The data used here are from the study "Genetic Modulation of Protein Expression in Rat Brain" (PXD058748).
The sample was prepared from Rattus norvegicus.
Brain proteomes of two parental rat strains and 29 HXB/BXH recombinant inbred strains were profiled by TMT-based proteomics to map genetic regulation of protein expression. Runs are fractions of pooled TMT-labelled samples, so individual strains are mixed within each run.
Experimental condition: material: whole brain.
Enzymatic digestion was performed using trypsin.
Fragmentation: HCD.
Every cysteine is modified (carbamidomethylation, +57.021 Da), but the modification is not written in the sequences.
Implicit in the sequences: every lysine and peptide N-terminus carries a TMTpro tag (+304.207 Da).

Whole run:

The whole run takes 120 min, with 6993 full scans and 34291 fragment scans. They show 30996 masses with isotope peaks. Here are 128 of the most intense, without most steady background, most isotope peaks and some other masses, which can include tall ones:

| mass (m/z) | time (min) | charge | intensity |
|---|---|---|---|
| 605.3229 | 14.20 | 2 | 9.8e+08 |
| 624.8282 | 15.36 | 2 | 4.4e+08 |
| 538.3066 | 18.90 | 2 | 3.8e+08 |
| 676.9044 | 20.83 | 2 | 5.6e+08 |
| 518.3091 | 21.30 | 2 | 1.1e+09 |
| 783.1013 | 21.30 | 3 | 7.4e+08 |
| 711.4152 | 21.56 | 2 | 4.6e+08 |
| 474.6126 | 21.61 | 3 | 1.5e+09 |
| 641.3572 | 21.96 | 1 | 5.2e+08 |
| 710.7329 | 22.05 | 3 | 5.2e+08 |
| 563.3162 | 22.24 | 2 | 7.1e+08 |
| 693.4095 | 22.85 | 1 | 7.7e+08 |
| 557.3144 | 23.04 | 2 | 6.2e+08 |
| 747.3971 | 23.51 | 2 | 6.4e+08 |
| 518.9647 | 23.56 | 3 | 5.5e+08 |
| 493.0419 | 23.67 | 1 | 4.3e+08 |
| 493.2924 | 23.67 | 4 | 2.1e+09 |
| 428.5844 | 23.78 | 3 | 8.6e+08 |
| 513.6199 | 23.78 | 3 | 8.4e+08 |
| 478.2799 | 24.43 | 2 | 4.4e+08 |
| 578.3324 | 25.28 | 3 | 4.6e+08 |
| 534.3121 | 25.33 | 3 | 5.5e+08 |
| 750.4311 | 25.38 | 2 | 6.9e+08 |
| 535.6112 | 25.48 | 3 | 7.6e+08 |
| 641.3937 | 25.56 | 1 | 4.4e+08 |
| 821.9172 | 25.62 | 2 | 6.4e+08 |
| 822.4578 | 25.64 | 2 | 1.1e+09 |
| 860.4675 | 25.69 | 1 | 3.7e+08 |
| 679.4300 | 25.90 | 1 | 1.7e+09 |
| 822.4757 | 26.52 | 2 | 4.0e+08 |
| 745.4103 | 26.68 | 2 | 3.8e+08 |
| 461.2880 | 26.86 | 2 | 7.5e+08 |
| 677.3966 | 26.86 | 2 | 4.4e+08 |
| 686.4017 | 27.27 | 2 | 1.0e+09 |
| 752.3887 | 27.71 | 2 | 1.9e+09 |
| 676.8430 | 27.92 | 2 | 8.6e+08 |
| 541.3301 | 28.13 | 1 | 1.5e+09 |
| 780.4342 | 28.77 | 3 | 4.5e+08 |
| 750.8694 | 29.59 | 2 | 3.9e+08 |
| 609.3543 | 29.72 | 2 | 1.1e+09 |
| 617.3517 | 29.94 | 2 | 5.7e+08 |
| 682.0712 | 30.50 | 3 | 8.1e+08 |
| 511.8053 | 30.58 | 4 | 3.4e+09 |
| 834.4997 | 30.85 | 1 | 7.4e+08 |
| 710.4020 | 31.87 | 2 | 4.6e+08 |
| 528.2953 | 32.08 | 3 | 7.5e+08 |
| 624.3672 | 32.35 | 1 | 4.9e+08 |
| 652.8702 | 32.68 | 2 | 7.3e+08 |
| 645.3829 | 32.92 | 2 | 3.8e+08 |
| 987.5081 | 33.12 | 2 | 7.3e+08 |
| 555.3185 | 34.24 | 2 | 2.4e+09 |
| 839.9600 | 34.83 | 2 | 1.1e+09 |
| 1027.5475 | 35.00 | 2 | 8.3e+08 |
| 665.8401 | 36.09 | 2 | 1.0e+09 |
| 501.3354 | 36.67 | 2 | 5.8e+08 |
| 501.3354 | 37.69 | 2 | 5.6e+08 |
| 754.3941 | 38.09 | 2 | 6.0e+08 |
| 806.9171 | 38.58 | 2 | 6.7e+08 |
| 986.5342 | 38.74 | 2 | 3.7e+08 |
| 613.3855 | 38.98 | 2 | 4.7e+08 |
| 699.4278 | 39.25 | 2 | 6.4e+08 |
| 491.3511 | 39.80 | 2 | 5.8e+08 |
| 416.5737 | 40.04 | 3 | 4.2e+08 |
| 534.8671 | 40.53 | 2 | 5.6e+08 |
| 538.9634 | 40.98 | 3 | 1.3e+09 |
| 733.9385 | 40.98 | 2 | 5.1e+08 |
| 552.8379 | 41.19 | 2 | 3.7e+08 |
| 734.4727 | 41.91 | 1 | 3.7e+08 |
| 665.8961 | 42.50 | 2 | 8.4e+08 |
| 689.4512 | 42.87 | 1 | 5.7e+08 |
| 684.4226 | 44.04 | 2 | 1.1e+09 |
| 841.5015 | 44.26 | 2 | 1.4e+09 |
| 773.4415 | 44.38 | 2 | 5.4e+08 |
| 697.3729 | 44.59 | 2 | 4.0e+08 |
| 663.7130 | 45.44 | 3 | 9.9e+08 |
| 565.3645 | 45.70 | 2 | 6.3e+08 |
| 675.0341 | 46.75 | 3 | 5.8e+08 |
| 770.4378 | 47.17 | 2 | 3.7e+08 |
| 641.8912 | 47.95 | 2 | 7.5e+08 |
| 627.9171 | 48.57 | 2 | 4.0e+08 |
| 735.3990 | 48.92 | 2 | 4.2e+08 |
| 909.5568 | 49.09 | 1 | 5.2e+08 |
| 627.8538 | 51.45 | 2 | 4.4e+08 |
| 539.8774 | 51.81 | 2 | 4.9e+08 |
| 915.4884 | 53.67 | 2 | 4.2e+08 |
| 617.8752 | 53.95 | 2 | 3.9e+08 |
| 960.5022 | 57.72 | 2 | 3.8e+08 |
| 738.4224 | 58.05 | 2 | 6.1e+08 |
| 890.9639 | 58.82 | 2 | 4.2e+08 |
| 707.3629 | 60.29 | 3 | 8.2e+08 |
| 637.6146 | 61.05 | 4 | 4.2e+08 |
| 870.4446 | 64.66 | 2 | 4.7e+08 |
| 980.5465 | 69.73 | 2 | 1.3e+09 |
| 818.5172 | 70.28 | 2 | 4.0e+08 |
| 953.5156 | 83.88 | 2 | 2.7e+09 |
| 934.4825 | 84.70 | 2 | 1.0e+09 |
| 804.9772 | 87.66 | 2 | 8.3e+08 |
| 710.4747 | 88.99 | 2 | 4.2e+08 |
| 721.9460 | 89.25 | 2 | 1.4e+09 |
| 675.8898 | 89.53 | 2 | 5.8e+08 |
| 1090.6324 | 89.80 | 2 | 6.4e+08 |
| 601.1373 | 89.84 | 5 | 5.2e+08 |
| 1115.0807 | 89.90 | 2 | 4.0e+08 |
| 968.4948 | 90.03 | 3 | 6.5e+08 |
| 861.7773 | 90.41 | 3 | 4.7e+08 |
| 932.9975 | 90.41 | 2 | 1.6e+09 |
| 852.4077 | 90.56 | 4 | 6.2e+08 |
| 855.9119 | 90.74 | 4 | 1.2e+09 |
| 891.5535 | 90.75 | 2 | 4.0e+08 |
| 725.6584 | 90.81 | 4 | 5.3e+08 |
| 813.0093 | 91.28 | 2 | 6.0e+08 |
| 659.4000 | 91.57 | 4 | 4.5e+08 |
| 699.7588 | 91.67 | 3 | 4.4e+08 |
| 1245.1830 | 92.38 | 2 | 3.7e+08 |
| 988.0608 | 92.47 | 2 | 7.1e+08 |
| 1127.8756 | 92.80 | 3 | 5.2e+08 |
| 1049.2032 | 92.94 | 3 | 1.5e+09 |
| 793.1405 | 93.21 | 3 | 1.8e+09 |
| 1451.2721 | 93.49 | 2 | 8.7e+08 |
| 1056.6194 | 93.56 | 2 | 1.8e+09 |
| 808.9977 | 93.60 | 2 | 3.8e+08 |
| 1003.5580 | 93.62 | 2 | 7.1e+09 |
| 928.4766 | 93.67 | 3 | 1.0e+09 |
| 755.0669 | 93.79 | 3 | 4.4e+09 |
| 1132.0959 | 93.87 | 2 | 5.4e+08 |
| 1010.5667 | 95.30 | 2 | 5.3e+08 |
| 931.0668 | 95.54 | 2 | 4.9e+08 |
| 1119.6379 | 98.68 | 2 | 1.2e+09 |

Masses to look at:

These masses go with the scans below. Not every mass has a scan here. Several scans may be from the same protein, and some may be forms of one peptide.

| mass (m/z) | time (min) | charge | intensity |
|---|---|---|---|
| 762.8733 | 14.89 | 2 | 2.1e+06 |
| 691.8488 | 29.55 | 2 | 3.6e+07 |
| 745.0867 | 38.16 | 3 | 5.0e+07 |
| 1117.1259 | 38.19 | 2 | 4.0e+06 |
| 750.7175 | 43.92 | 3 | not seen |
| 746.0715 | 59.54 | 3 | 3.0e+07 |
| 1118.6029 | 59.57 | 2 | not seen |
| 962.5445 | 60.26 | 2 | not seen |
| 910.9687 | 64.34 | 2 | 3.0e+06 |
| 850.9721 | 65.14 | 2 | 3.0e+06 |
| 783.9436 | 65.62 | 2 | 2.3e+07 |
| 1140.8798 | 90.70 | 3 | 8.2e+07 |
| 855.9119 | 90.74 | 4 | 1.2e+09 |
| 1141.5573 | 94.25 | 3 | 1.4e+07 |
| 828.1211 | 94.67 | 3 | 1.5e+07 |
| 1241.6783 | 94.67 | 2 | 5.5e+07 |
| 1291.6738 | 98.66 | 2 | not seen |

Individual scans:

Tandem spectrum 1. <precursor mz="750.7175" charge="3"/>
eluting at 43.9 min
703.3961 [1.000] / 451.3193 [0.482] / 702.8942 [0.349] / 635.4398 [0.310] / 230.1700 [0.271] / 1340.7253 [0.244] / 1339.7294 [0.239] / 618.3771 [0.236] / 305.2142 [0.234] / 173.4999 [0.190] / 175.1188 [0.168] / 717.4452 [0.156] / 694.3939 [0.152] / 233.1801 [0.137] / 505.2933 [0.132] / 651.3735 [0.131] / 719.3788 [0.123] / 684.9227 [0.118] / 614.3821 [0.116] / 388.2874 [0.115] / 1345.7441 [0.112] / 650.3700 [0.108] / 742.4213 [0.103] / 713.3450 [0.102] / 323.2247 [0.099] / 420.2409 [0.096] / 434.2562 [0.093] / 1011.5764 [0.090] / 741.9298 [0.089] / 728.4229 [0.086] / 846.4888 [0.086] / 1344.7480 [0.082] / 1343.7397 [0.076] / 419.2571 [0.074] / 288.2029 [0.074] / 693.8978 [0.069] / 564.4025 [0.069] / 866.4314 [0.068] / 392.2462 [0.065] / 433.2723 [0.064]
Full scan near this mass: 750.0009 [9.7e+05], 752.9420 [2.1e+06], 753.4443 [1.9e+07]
Candidate peptides:
1. EAIVESDSEEENYK 90%
From: Vacuolar protein sorting 13 homolog A (Vps13a, A0A8I5ZVN0)
Assigned peaks: {"intact tag": 305.21, "b1": 434.26, "y1": 451.32, "b2": 505.29, "y2": 614.38, "b3": 618.38, "b4": 717.45, "y3": 728.42, "b5": 846.49}

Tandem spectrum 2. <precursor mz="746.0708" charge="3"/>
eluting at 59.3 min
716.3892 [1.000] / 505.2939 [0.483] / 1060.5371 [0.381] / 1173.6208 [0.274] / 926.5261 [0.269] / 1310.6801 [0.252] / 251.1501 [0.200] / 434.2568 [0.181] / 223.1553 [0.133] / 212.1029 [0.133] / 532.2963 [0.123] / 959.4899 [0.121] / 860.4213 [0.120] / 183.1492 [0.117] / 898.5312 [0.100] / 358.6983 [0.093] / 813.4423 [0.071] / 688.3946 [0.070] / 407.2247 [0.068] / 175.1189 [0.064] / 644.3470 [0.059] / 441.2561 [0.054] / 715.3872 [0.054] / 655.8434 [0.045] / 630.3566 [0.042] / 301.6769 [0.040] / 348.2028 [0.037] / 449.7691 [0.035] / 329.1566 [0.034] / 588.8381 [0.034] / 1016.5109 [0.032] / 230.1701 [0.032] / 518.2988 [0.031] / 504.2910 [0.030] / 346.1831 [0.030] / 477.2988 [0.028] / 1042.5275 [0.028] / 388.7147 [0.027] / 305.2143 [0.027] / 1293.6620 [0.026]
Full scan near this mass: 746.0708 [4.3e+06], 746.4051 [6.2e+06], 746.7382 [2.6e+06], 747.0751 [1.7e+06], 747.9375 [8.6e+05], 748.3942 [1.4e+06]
Candidate peptides:
1. EAPNPIHLTVDTGLQNGR 99%
From: Eukaryotic translation initiation factor 3 subunit F (Eif3f, D4AC36)
Assigned peaks: {"y1": 175.12, "internal PN": 212.10, "internal IH-CO": 223.16, "internal IH": 251.15, "intact tag": 305.21, "y3-NH3": 329.16, "y3": 346.18, "internal PIH": 348.20, "b1": 434.26, "a2": 477.30, "b2": 505.29, "b7++": 532.30, "b8++": 588.84, "b9-H2O++": 630.36, "y6": 644.35, "y12++": 655.84, "a4": 688.39, "b4": 716.39, "b5": 813.44, "y8": 860.42, "a6": 898.53, "b6": 926.53, "y9": 959.49, "y10-H2O": 1042.53, "y10": 1060.54, "y11": 1173.62, "y12-NH3": 1293.66, "y12": 1310.68}

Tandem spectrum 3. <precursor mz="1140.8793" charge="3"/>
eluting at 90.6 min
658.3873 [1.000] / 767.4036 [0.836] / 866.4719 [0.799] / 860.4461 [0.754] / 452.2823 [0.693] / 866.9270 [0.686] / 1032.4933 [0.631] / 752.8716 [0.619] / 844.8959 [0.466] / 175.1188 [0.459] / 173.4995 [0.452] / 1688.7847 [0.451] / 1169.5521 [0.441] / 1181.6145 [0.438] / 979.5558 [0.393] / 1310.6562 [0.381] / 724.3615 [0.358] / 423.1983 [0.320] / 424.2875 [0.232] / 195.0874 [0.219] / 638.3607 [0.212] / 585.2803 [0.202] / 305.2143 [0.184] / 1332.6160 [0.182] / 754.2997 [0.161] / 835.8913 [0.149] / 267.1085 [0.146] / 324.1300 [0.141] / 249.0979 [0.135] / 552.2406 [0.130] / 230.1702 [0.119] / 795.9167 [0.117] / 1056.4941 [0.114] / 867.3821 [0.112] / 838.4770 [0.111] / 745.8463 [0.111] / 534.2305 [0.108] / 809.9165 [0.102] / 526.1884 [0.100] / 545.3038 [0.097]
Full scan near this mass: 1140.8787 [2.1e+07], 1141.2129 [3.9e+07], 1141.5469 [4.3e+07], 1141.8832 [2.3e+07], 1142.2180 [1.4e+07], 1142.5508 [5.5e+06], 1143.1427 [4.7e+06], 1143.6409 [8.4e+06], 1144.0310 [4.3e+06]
Candidate peptides:
1. FWEVISDEHGIDPTGTYHGDSDLQLER 99%
From: Tubulin beta-4B chain (Tubb4b, Q6P9T8)
Assigned peaks: {"y1": 175.12, "internal HG": 195.09, "internal EH-H2O": 249.10, "internal EH": 267.11, "intact tag": 305.21, "internal EHG": 324.13, "internal HGID": 423.20, "a1": 424.29, "b1": 452.28, "y4": 545.30, "y10++": 585.28, "b2": 638.36, "y5": 658.39, "b9++": 724.36, "y13++": 745.85, "b10++": 752.87, "b3": 767.40, "y15-H2O++": 835.89, "a4": 838.48, "y15++": 844.90, "y7": 860.45, "b4": 866.47, "b12++": 866.93, "b5": 979.56, "y9": 1032.49, "y10": 1169.55, "b7": 1181.61, "b8": 1310.66, "y11": 1332.62, "y15": 1688.78}

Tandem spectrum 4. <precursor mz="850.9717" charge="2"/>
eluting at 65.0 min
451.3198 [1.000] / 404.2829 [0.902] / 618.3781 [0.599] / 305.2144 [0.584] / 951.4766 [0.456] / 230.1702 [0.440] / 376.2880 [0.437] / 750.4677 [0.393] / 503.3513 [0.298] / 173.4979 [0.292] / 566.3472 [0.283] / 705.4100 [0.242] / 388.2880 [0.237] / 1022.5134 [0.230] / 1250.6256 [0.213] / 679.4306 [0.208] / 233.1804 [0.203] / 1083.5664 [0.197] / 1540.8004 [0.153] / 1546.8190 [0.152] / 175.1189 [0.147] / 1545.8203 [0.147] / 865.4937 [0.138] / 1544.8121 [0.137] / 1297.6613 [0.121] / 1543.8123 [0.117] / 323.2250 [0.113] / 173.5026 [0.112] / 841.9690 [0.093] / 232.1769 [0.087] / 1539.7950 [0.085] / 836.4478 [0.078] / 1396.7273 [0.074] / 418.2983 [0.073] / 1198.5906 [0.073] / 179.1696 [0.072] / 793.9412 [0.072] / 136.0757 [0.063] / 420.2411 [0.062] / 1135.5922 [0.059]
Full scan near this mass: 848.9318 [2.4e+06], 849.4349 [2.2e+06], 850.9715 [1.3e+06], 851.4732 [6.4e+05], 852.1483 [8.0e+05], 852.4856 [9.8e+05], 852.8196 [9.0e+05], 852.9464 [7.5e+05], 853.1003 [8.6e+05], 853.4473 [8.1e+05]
Candidate peptides:
1. VVDSMDALDK 99%
From: Large ribosomal subunit protein uL29m (Mrpl47, F7EW23)
Assigned peaks: {"intact tag": 305.21, "a1": 376.29, "b1": 404.28, "y1": 451.32, "b2": 503.35, "y2": 566.35, "b3": 618.38, "y3": 679.43, "b4": 705.41, "y4": 750.47, "b5": 836.45, "prec-H2O++": 841.97, "y5": 865.49, "b6": 951.48, "b7": 1022.51, "y7": 1083.57, "b8": 1135.59, "y8": 1198.59, "b9": 1250.63, "y9": 1297.66}

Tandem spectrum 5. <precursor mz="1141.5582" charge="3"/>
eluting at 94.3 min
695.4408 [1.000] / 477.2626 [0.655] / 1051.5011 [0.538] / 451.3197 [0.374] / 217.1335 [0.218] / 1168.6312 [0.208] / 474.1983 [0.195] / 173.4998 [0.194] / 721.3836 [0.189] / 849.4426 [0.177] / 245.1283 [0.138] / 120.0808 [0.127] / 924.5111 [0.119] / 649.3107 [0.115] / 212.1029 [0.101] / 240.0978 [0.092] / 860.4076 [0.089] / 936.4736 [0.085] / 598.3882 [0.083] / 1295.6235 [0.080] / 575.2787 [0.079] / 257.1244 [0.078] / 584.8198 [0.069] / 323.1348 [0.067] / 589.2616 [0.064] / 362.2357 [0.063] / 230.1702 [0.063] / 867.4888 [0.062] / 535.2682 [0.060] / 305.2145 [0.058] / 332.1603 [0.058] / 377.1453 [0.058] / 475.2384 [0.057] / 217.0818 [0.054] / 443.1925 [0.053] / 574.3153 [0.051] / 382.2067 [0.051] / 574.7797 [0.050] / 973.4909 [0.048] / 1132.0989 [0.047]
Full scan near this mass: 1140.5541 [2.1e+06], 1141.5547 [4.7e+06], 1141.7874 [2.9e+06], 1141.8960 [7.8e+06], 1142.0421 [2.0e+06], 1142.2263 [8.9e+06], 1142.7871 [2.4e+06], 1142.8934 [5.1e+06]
Candidate peptides:
1. GDPFQSDPFSEQQTAVTDPFGGDPFK 99%
From: Epidermal growth factor receptor substrate 15-like 1 (Eps15l1, A0A8I6A726)
Assigned peaks: {"Imm-F": 120.08, "internal SE": 217.08, "internal PF-CO": 217.13, "internal PF": 245.13, "internal QQ": 257.12, "intact tag": 305.21, "internal PFS": 332.16, "b1": 362.24, "internal FGGD": 377.15, "y1": 451.32, "internal PFGGD": 474.20, "b2": 477.26, "b3": 574.32, "y8++": 584.82, "internal PFSEQ": 589.26, "y2": 598.39, "y3": 695.44, "b4": 721.38, "b5": 849.44, "y5": 867.49, "y6": 924.51, "b6": 936.47, "b7": 1051.50, "y8": 1168.63, "b9": 1295.62}

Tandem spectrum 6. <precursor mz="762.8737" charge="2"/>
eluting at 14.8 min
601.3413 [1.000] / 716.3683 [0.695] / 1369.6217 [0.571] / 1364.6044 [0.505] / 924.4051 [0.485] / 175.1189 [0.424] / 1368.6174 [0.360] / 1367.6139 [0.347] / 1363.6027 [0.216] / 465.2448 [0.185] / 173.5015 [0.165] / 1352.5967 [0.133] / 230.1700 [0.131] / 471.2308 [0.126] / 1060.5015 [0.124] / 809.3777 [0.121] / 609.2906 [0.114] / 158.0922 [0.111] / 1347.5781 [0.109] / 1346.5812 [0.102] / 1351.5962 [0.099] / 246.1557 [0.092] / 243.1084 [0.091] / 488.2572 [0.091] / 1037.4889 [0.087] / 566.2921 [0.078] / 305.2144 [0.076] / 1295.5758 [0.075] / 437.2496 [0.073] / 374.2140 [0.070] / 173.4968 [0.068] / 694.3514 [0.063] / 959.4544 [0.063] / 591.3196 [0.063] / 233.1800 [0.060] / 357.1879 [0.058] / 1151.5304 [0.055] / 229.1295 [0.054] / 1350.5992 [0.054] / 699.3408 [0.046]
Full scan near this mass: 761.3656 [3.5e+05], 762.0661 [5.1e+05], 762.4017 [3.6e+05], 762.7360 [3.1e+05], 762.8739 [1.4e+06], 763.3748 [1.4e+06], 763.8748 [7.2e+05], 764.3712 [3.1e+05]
Candidate peptides:
1. CTQDDINQAR 99%
From: Epidermal growth factor receptor substrate 15-like 1 (Eps15l1, A0A8I6A726)
Assigned peaks: {"y1-NH3": 158.09, "y1": 175.12, "y2-NH3": 229.13, "internal NQ": 243.11, "y2": 246.16, "intact tag": 305.21, "y3-NH3": 357.19, "y3": 374.21, "a1": 437.25, "b1": 465.24, "y4-NH3": 471.23, "y4": 488.26, "b2": 566.29, "y5": 601.34, "b3": 694.35, "y6-NH3": 699.34, "y6": 716.37, "b4": 809.38, "b5": 924.41, "y8": 959.45, "b6": 1037.49, "y9": 1060.50, "b7": 1151.53}

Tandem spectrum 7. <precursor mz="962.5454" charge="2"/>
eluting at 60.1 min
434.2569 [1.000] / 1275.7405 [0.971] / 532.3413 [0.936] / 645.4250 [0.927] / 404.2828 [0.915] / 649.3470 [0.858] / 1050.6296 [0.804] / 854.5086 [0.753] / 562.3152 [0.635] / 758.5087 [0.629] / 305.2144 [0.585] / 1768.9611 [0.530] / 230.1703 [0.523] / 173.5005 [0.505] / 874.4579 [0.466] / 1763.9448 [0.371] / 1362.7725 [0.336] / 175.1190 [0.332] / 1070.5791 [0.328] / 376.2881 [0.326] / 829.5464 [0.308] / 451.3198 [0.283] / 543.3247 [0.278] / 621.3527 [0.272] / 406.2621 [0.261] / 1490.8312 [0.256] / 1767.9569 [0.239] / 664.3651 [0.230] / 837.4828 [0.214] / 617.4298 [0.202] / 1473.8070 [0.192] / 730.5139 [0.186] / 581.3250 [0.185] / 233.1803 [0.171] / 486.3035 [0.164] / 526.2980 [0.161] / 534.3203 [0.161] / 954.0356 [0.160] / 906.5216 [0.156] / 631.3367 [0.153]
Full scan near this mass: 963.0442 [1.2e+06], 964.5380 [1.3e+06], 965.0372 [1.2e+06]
Candidate peptides:
1. EQSPQPVPTLGPLTR 99%
From: Transmembrane prolyl 4-hydroxylase (P4htm, A6I372)
Assigned peaks: {"y1": 175.12, "intact tag": 305.21, "a1": 406.26, "b1": 434.26, "y4": 486.30, "y5-NH3": 526.30, "a2": 534.32, "y5": 543.32, "b2": 562.32, "a3": 621.35, "b3-H2O": 631.34, "b3": 649.35, "y8-NH3": 837.48, "y8": 854.51, "b5": 874.46, "prec-NH3++": 954.04, "y10": 1050.63, "b7": 1070.58, "y12": 1275.74, "y13": 1362.77, "y14-NH3": 1473.81, "y14": 1490.83}

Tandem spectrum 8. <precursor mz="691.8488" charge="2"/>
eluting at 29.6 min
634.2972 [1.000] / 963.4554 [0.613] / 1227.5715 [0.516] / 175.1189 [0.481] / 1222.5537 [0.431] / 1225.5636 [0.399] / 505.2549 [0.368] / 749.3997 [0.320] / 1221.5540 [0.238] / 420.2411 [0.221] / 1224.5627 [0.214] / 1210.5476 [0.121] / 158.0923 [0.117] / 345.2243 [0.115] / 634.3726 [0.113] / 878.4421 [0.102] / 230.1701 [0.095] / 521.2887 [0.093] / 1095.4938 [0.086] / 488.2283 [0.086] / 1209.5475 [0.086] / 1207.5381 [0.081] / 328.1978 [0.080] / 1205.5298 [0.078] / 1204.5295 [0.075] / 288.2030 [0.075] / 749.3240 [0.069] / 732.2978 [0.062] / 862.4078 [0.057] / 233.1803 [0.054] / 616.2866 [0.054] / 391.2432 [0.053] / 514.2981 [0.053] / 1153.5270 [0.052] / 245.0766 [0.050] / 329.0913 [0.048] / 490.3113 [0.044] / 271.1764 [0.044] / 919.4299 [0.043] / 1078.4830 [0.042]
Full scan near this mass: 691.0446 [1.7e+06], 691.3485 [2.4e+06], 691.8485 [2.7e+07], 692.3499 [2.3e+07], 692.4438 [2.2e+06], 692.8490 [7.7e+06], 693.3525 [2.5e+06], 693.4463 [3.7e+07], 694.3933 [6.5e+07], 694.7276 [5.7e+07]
Candidate peptides:
1. DTLDECGLR 99%
From: Dmx-like 2 (Dmxl2, F1M3W5)
Assigned peaks: {"y1-NH3": 158.09, "y1": 175.12, "internal DE": 245.08, "y2-NH3": 271.18, "y2": 288.20, "y3-NH3": 328.20, "y3": 345.22, "b1": 420.24, "y4-NH3": 488.23, "y4": 505.25, "b2": 521.29, "y5-H2O": 616.29, "y5": 634.30, "b3": 634.37, "y6-NH3": 732.30, "y6": 749.32, "b4": 749.40, "y7": 862.41, "b5": 878.44, "y8": 963.46, "b7": 1095.49}

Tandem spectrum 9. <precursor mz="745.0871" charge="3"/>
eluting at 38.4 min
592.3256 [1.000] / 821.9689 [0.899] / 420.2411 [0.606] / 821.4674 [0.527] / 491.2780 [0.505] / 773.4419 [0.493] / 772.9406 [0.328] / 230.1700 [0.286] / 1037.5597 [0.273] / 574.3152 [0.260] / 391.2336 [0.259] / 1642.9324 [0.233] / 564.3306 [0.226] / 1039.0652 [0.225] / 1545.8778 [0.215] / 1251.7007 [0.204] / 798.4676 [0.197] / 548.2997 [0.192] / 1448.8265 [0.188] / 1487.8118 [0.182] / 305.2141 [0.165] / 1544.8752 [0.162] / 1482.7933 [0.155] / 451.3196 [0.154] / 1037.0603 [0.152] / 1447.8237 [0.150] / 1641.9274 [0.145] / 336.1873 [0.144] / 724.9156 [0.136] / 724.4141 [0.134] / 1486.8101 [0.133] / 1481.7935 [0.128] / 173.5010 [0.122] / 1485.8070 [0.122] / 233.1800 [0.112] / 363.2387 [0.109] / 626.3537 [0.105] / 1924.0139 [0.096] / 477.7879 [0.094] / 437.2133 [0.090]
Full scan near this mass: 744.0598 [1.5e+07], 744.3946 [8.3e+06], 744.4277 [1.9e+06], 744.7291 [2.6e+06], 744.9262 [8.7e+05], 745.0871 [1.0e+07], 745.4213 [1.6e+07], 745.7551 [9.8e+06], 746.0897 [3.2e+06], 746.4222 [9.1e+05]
Candidate peptides:
1. DATPPPVPAERPSYK 99%
From: Dmx-like 2 (Dmxl2, F1M3W5)
Assigned peaks: {"intact tag": 305.21, "internal PPPV": 391.23, "b1": 420.24, "y1": 451.32, "y5++": 477.79, "b2": 491.28, "a3": 564.33, "b3-H2O": 574.32, "b3": 592.33, "y8++": 626.35, "y10++": 724.41, "y10++ 13C": 724.92, "y11++": 772.94, "y11++ 13C": 773.44, "y4": 798.47, "y12++": 821.47, "y12++ 13C": 821.97, "y8": 1251.70, "y10": 1447.82, "y10 13C": 1448.83, "y11": 1544.88, "y11 13C": 1545.88, "y12": 1641.93, "y12 13C": 1642.93}

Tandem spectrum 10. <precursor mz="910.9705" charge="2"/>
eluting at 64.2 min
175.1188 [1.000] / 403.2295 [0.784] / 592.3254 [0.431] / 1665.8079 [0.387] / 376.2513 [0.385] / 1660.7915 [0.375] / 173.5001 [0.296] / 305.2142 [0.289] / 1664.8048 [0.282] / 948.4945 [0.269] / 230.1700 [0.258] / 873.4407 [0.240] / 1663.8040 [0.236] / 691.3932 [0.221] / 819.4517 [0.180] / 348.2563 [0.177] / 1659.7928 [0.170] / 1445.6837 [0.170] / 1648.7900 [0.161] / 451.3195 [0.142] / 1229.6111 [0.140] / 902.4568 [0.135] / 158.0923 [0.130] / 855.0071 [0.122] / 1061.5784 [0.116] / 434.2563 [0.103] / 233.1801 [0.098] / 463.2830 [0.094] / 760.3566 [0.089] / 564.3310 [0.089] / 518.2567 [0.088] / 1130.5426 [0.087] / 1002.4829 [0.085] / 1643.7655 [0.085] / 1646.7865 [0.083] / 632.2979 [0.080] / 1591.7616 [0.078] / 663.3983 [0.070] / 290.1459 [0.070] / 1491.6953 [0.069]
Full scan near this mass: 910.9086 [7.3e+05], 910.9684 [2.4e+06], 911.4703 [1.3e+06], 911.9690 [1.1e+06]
Candidate peptides:
1. ASEVQELQNDLDR 99%
From: Epidermal growth factor receptor substrate 15-like 1 (Eps15l1, A0A8I6A726)
Assigned peaks: {"y1-NH3": 158.09, "y1": 175.12, "y2": 290.15, "intact tag": 305.21, "a1": 348.26, "b1": 376.25, "y3": 403.23, "b2": 463.28, "y4": 518.26, "a3": 564.33, "b3": 592.33, "y5": 632.30, "a4": 663.40, "b4": 691.39, "y6": 760.36, "b5": 819.45, "y7": 873.44, "prec-NH3++": 902.46, "b6": 948.49, "y8": 1002.48, "b7": 1061.58, "y9": 1130.54, "y10": 1229.61, "y12": 1445.68}

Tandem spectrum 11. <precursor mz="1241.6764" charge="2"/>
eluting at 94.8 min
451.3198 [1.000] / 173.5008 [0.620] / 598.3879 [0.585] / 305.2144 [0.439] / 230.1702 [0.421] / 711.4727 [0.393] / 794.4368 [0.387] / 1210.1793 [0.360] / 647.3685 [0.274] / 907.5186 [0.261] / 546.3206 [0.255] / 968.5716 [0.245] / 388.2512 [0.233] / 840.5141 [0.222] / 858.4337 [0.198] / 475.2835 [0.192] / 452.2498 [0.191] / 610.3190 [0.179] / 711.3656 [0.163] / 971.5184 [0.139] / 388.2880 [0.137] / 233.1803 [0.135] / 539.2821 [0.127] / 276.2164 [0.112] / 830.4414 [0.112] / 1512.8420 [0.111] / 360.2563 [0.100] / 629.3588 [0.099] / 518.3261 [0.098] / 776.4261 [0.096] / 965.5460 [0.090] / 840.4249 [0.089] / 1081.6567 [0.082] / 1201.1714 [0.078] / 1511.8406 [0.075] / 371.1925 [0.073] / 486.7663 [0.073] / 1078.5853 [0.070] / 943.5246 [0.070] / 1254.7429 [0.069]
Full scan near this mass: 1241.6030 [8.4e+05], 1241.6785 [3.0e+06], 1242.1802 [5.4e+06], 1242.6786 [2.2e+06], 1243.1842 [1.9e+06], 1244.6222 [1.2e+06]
Candidate peptides:
1. M(+15.99)SATFIGNSTAIQELFK 95%
From: Tubulin beta-4B chain (Tubb4b, Q6P9T8) (or a close relative)
Assigned peaks: {"intact tag": 305.21, "internal IQE": 371.19, "y1": 451.32, "b1": 452.25, "b2-CH4SO": 475.28, "b2": 539.28, "b3-CH4SO": 546.32, "y2": 598.39, "b3": 610.32, "b4-CH4SO": 647.37, "b4": 711.37, "y3": 711.47, "b5-CH4SO": 794.44, "a5": 830.44, "b5-H2O": 840.42, "y4": 840.51, "b5": 858.43, "b6-CH4SO": 907.52, "a6": 943.52, "y5": 968.57, "b6": 971.52, "b8-CH4SO": 1078.59, "y6": 1081.66, "y11": 1511.84, "y11 13C": 1512.84}

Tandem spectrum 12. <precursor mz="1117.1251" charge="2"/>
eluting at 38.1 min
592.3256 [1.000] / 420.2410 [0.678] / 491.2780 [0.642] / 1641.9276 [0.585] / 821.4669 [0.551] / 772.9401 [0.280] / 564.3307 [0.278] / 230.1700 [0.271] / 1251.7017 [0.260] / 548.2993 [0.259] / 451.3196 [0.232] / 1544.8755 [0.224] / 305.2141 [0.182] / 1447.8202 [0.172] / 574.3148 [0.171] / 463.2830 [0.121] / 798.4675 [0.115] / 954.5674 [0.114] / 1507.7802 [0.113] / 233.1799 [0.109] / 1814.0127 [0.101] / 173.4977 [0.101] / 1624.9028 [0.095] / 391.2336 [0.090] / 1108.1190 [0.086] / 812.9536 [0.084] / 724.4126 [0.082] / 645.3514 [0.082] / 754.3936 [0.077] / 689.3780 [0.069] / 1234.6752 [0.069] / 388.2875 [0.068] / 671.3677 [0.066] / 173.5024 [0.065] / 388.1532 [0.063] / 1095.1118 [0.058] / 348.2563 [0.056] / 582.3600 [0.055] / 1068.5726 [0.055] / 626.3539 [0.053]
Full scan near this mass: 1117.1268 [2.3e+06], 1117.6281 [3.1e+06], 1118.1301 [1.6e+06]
The same neutral mass as scan 9, in a different charge state and at about the same time. Shared peaks include scan 9's y8, y8++, y10, y10++, y11, y11++, y12 and y12++.
Candidate peptides:
1. DATPPPVPAERPSYK 99%
From: Dmx-like 2 (Dmxl2, F1M3W5)
Assigned peaks: {"intact tag": 305.21, "internal PPPV": 391.23, "b1": 420.24, "y1": 451.32, "a2": 463.28, "b2": 491.28, "a3": 564.33, "b3-H2O": 574.31, "b3": 592.33, "y8++": 626.35, "b4-H2O": 671.37, "b4": 689.38, "y10++": 724.41, "y11++": 772.94, "y4": 798.47, "y12-NH3++": 812.95, "y12++": 821.47, "y5": 954.57, "prec-H2O++": 1108.12, "y8-NH3": 1234.68, "y8": 1251.70, "y10": 1447.82, "y11": 1544.88, "y12-NH3": 1624.90, "y12": 1641.93, "y14": 1814.01}

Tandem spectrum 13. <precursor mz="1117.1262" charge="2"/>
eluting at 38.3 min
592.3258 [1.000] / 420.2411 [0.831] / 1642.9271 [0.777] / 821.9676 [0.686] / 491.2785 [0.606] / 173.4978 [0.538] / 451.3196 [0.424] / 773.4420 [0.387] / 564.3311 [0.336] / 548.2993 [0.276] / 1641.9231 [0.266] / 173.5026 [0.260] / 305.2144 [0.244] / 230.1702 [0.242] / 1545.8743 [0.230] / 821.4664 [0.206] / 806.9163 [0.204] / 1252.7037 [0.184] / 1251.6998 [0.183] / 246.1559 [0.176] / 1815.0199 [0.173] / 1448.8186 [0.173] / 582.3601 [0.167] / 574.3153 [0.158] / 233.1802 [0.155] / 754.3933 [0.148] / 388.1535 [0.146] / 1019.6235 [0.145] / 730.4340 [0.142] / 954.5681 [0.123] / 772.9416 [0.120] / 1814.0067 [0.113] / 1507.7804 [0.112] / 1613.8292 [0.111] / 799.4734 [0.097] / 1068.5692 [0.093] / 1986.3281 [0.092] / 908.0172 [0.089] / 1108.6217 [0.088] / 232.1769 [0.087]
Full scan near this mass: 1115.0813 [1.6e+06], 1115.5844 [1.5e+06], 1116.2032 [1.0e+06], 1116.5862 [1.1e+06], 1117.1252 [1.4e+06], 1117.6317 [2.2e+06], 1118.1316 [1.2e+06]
The same neutral mass as scan 9, in a different charge state and at about the same time. Recurring here: that scan's b1, b2, b3, y1, y8, y11++, y12 and y12++.
Candidate peptides:
1. DATPPPVPAERPSYK 99%
From: Dmx-like 2 (Dmxl2, F1M3W5)
Assigned peaks: {"intact tag": 305.21, "b1": 420.24, "y1": 451.32, "b2": 491.28, "a3": 564.33, "b3-H2O": 574.32, "b3": 592.33, "y11++": 772.94, "y12++": 821.47, "y5": 954.57, "prec-NH3++": 1108.62, "y8": 1251.70, "y8 13C": 1252.70, "y12": 1641.92, "y14": 1814.01, "y14 13C": 1815.02}

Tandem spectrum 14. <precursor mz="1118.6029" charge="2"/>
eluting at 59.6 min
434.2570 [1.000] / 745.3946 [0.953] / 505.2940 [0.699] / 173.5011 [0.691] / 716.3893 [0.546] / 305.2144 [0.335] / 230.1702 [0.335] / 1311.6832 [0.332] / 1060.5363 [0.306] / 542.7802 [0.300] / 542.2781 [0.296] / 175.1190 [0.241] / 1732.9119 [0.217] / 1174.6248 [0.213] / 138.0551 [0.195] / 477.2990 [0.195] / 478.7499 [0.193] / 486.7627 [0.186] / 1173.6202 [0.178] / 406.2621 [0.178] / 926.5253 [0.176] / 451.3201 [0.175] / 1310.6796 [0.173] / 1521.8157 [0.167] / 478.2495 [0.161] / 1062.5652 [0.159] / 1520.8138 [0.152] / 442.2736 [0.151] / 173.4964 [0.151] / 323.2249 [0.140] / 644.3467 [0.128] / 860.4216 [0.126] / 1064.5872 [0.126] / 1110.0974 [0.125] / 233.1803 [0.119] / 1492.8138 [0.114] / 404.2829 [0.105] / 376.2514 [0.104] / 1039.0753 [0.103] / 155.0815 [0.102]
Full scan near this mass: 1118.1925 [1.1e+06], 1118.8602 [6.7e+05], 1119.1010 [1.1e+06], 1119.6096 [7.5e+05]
The same neutral mass as scan 2, in a different charge state and at about the same time. The peaks in common include that scan's b4, b6, y1, y6, y8, y10, y11 and y12.
Candidate peptides:
1. EAPNPIHLTVDTGLQNGR 99%
From: Eukaryotic translation initiation factor 3 subunit F (Eif3f, D4AC36)
Assigned peaks: {"y1": 175.12, "intact tag": 305.21, "a1": 406.26, "b1": 434.26, "a2": 477.30, "b2": 505.29, "y6": 644.35, "b4": 716.39, "y7": 745.39, "y8": 860.42, "b6": 926.53, "y10": 1060.54, "prec-NH3++": 1110.10, "y11": 1173.62, "y11 13C": 1174.62, "y12": 1310.68, "y14": 1520.81, "y14 13C": 1521.82}

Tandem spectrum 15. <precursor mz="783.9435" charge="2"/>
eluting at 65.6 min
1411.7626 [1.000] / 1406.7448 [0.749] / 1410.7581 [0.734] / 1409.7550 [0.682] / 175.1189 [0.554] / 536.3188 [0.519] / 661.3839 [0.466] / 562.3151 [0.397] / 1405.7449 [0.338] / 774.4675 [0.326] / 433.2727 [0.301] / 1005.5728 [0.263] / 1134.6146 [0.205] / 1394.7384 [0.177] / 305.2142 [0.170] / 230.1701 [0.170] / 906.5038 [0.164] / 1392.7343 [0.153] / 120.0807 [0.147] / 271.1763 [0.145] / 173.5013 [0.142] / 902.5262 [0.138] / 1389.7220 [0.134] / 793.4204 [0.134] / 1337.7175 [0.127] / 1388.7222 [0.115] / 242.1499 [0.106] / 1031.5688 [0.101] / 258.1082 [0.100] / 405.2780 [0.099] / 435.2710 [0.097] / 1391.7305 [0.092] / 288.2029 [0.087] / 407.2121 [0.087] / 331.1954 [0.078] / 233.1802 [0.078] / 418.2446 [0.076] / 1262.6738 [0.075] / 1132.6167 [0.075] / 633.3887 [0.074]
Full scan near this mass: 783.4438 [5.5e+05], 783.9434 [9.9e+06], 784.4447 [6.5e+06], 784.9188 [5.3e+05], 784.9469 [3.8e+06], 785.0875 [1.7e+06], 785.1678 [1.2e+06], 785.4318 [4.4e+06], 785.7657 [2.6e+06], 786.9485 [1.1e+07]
Candidate peptides:
1. QEVLQETFIR 99%
From: Dmx-like 2 (Dmxl2, F1M3W5)
Assigned peaks: {"Imm-F": 120.08, "y1": 175.12, "internal LQ": 242.15, "internal QE": 258.11, "y2-NH3": 271.18, "y2": 288.20, "intact tag": 305.21, "a1": 405.28, "y3-NH3": 418.24, "b1": 433.27, "y3": 435.27, "y4": 536.32, "b2": 562.32, "a3": 633.39, "b3": 661.38, "b4": 774.47, "y6": 793.42, "b5": 902.53, "y7": 906.50, "y8": 1005.57, "b6": 1031.57, "b7": 1132.62, "y9": 1134.61}

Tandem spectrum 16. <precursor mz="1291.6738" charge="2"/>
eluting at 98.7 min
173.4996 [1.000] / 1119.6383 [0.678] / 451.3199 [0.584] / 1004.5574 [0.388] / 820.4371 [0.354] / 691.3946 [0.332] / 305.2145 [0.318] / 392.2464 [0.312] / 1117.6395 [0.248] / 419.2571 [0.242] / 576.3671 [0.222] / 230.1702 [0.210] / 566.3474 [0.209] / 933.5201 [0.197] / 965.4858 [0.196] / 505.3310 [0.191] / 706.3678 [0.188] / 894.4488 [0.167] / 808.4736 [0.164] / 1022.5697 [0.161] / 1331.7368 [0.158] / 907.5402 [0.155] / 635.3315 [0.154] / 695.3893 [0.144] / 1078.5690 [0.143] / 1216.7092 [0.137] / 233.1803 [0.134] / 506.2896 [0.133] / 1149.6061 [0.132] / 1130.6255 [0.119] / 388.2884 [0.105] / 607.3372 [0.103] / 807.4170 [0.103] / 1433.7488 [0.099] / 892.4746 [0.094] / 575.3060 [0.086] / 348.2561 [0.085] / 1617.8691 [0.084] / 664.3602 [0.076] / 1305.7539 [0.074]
Candidate peptides:
1. NSEATSALAGLLEEEVLSTTSR 99%
From: WD repeat-containing protein 35 (Wdr35, A6N6J5)
Assigned peaks: {"intact tag": 305.21, "b1": 419.26, "b2": 506.29, "a3": 607.34, "b3": 635.33, "y6": 664.36, "b4": 706.37, "b5": 807.42, "y8": 892.47, "b6": 894.45, "b7": 965.49, "b8": 1078.57, "b9": 1149.61, "y13": 1433.75, "y15": 1617.87}

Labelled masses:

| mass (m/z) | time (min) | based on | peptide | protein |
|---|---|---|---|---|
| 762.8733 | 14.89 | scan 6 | CTQDDINQAR | Eps15l1 |
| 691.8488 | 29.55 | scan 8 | DTLDECGLR | Dmxl2 |
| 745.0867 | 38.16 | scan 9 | DATPPPVPAERPSYK | Dmxl2 |
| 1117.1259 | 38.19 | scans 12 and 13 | DATPPPVPAERPSYK | Dmxl2 |
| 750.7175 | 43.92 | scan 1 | EAIVESDSEEENYK | Vps13a |
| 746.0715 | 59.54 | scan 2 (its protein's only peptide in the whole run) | EAPNPIHLTVDTGLQNGR | Eif3f (rests on one peptide) |
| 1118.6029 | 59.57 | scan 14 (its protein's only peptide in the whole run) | EAPNPIHLTVDTGLQNGR | Eif3f (rests on one peptide) |
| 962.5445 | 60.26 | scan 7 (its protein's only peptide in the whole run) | EQSPQPVPTLGPLTR | P4htm (rests on one peptide) |
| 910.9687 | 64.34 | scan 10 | ASEVQELQNDLDR | Eps15l1 |
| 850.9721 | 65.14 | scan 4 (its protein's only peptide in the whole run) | VVDSMDALDK | Mrpl47 (rests on one peptide) |
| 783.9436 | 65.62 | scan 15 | QEVLQETFIR | Dmxl2 |
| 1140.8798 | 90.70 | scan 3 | FWEVISDEHGIDPTGTYHGDSDLQLER | Tubb4b |
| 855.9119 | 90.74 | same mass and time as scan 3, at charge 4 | FWEVISDEHGIDPTGTYHGDSDLQLER | Tubb4b |
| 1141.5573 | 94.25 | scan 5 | GDPFQSDPFSEQQTAVTDPFGGDPFK | Eps15l1 |
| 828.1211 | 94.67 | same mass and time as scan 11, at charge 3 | M(+15.99)SATFIGNSTAIQELFK | Tubb4b (or a close relative) |
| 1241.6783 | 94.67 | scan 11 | M(+15.99)SATFIGNSTAIQELFK | Tubb4b (or a close relative) |
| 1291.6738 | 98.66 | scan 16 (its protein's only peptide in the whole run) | NSEATSALAGLLEEEVLSTTSR | Wdr35 (rests on one peptide) |

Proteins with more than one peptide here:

- Scans 3 and 11: 2 peptides of Tubulin beta-4B chain (Tubb4b, Q6P9T8). These scans cover residues 20-46 and 363-379 of its 445 residues. 1 of the peptides could also come from a close relative.
- Scans 5, 6 and 10: 3 peptides of Epidermal growth factor receptor substrate 15-like 1 (Eps15l1, A0A8I6A726). These scans cover residues 418-430, 535-544 and 639-664 of its 925 residues.
- Scans 8, 9, 12, 13 and 15: 3 peptides of Dmx-like 2 (Dmxl2, F1M3W5). These scans cover residues 1561-1569, 2430-2444 and 2620-2629 of its 3056 residues.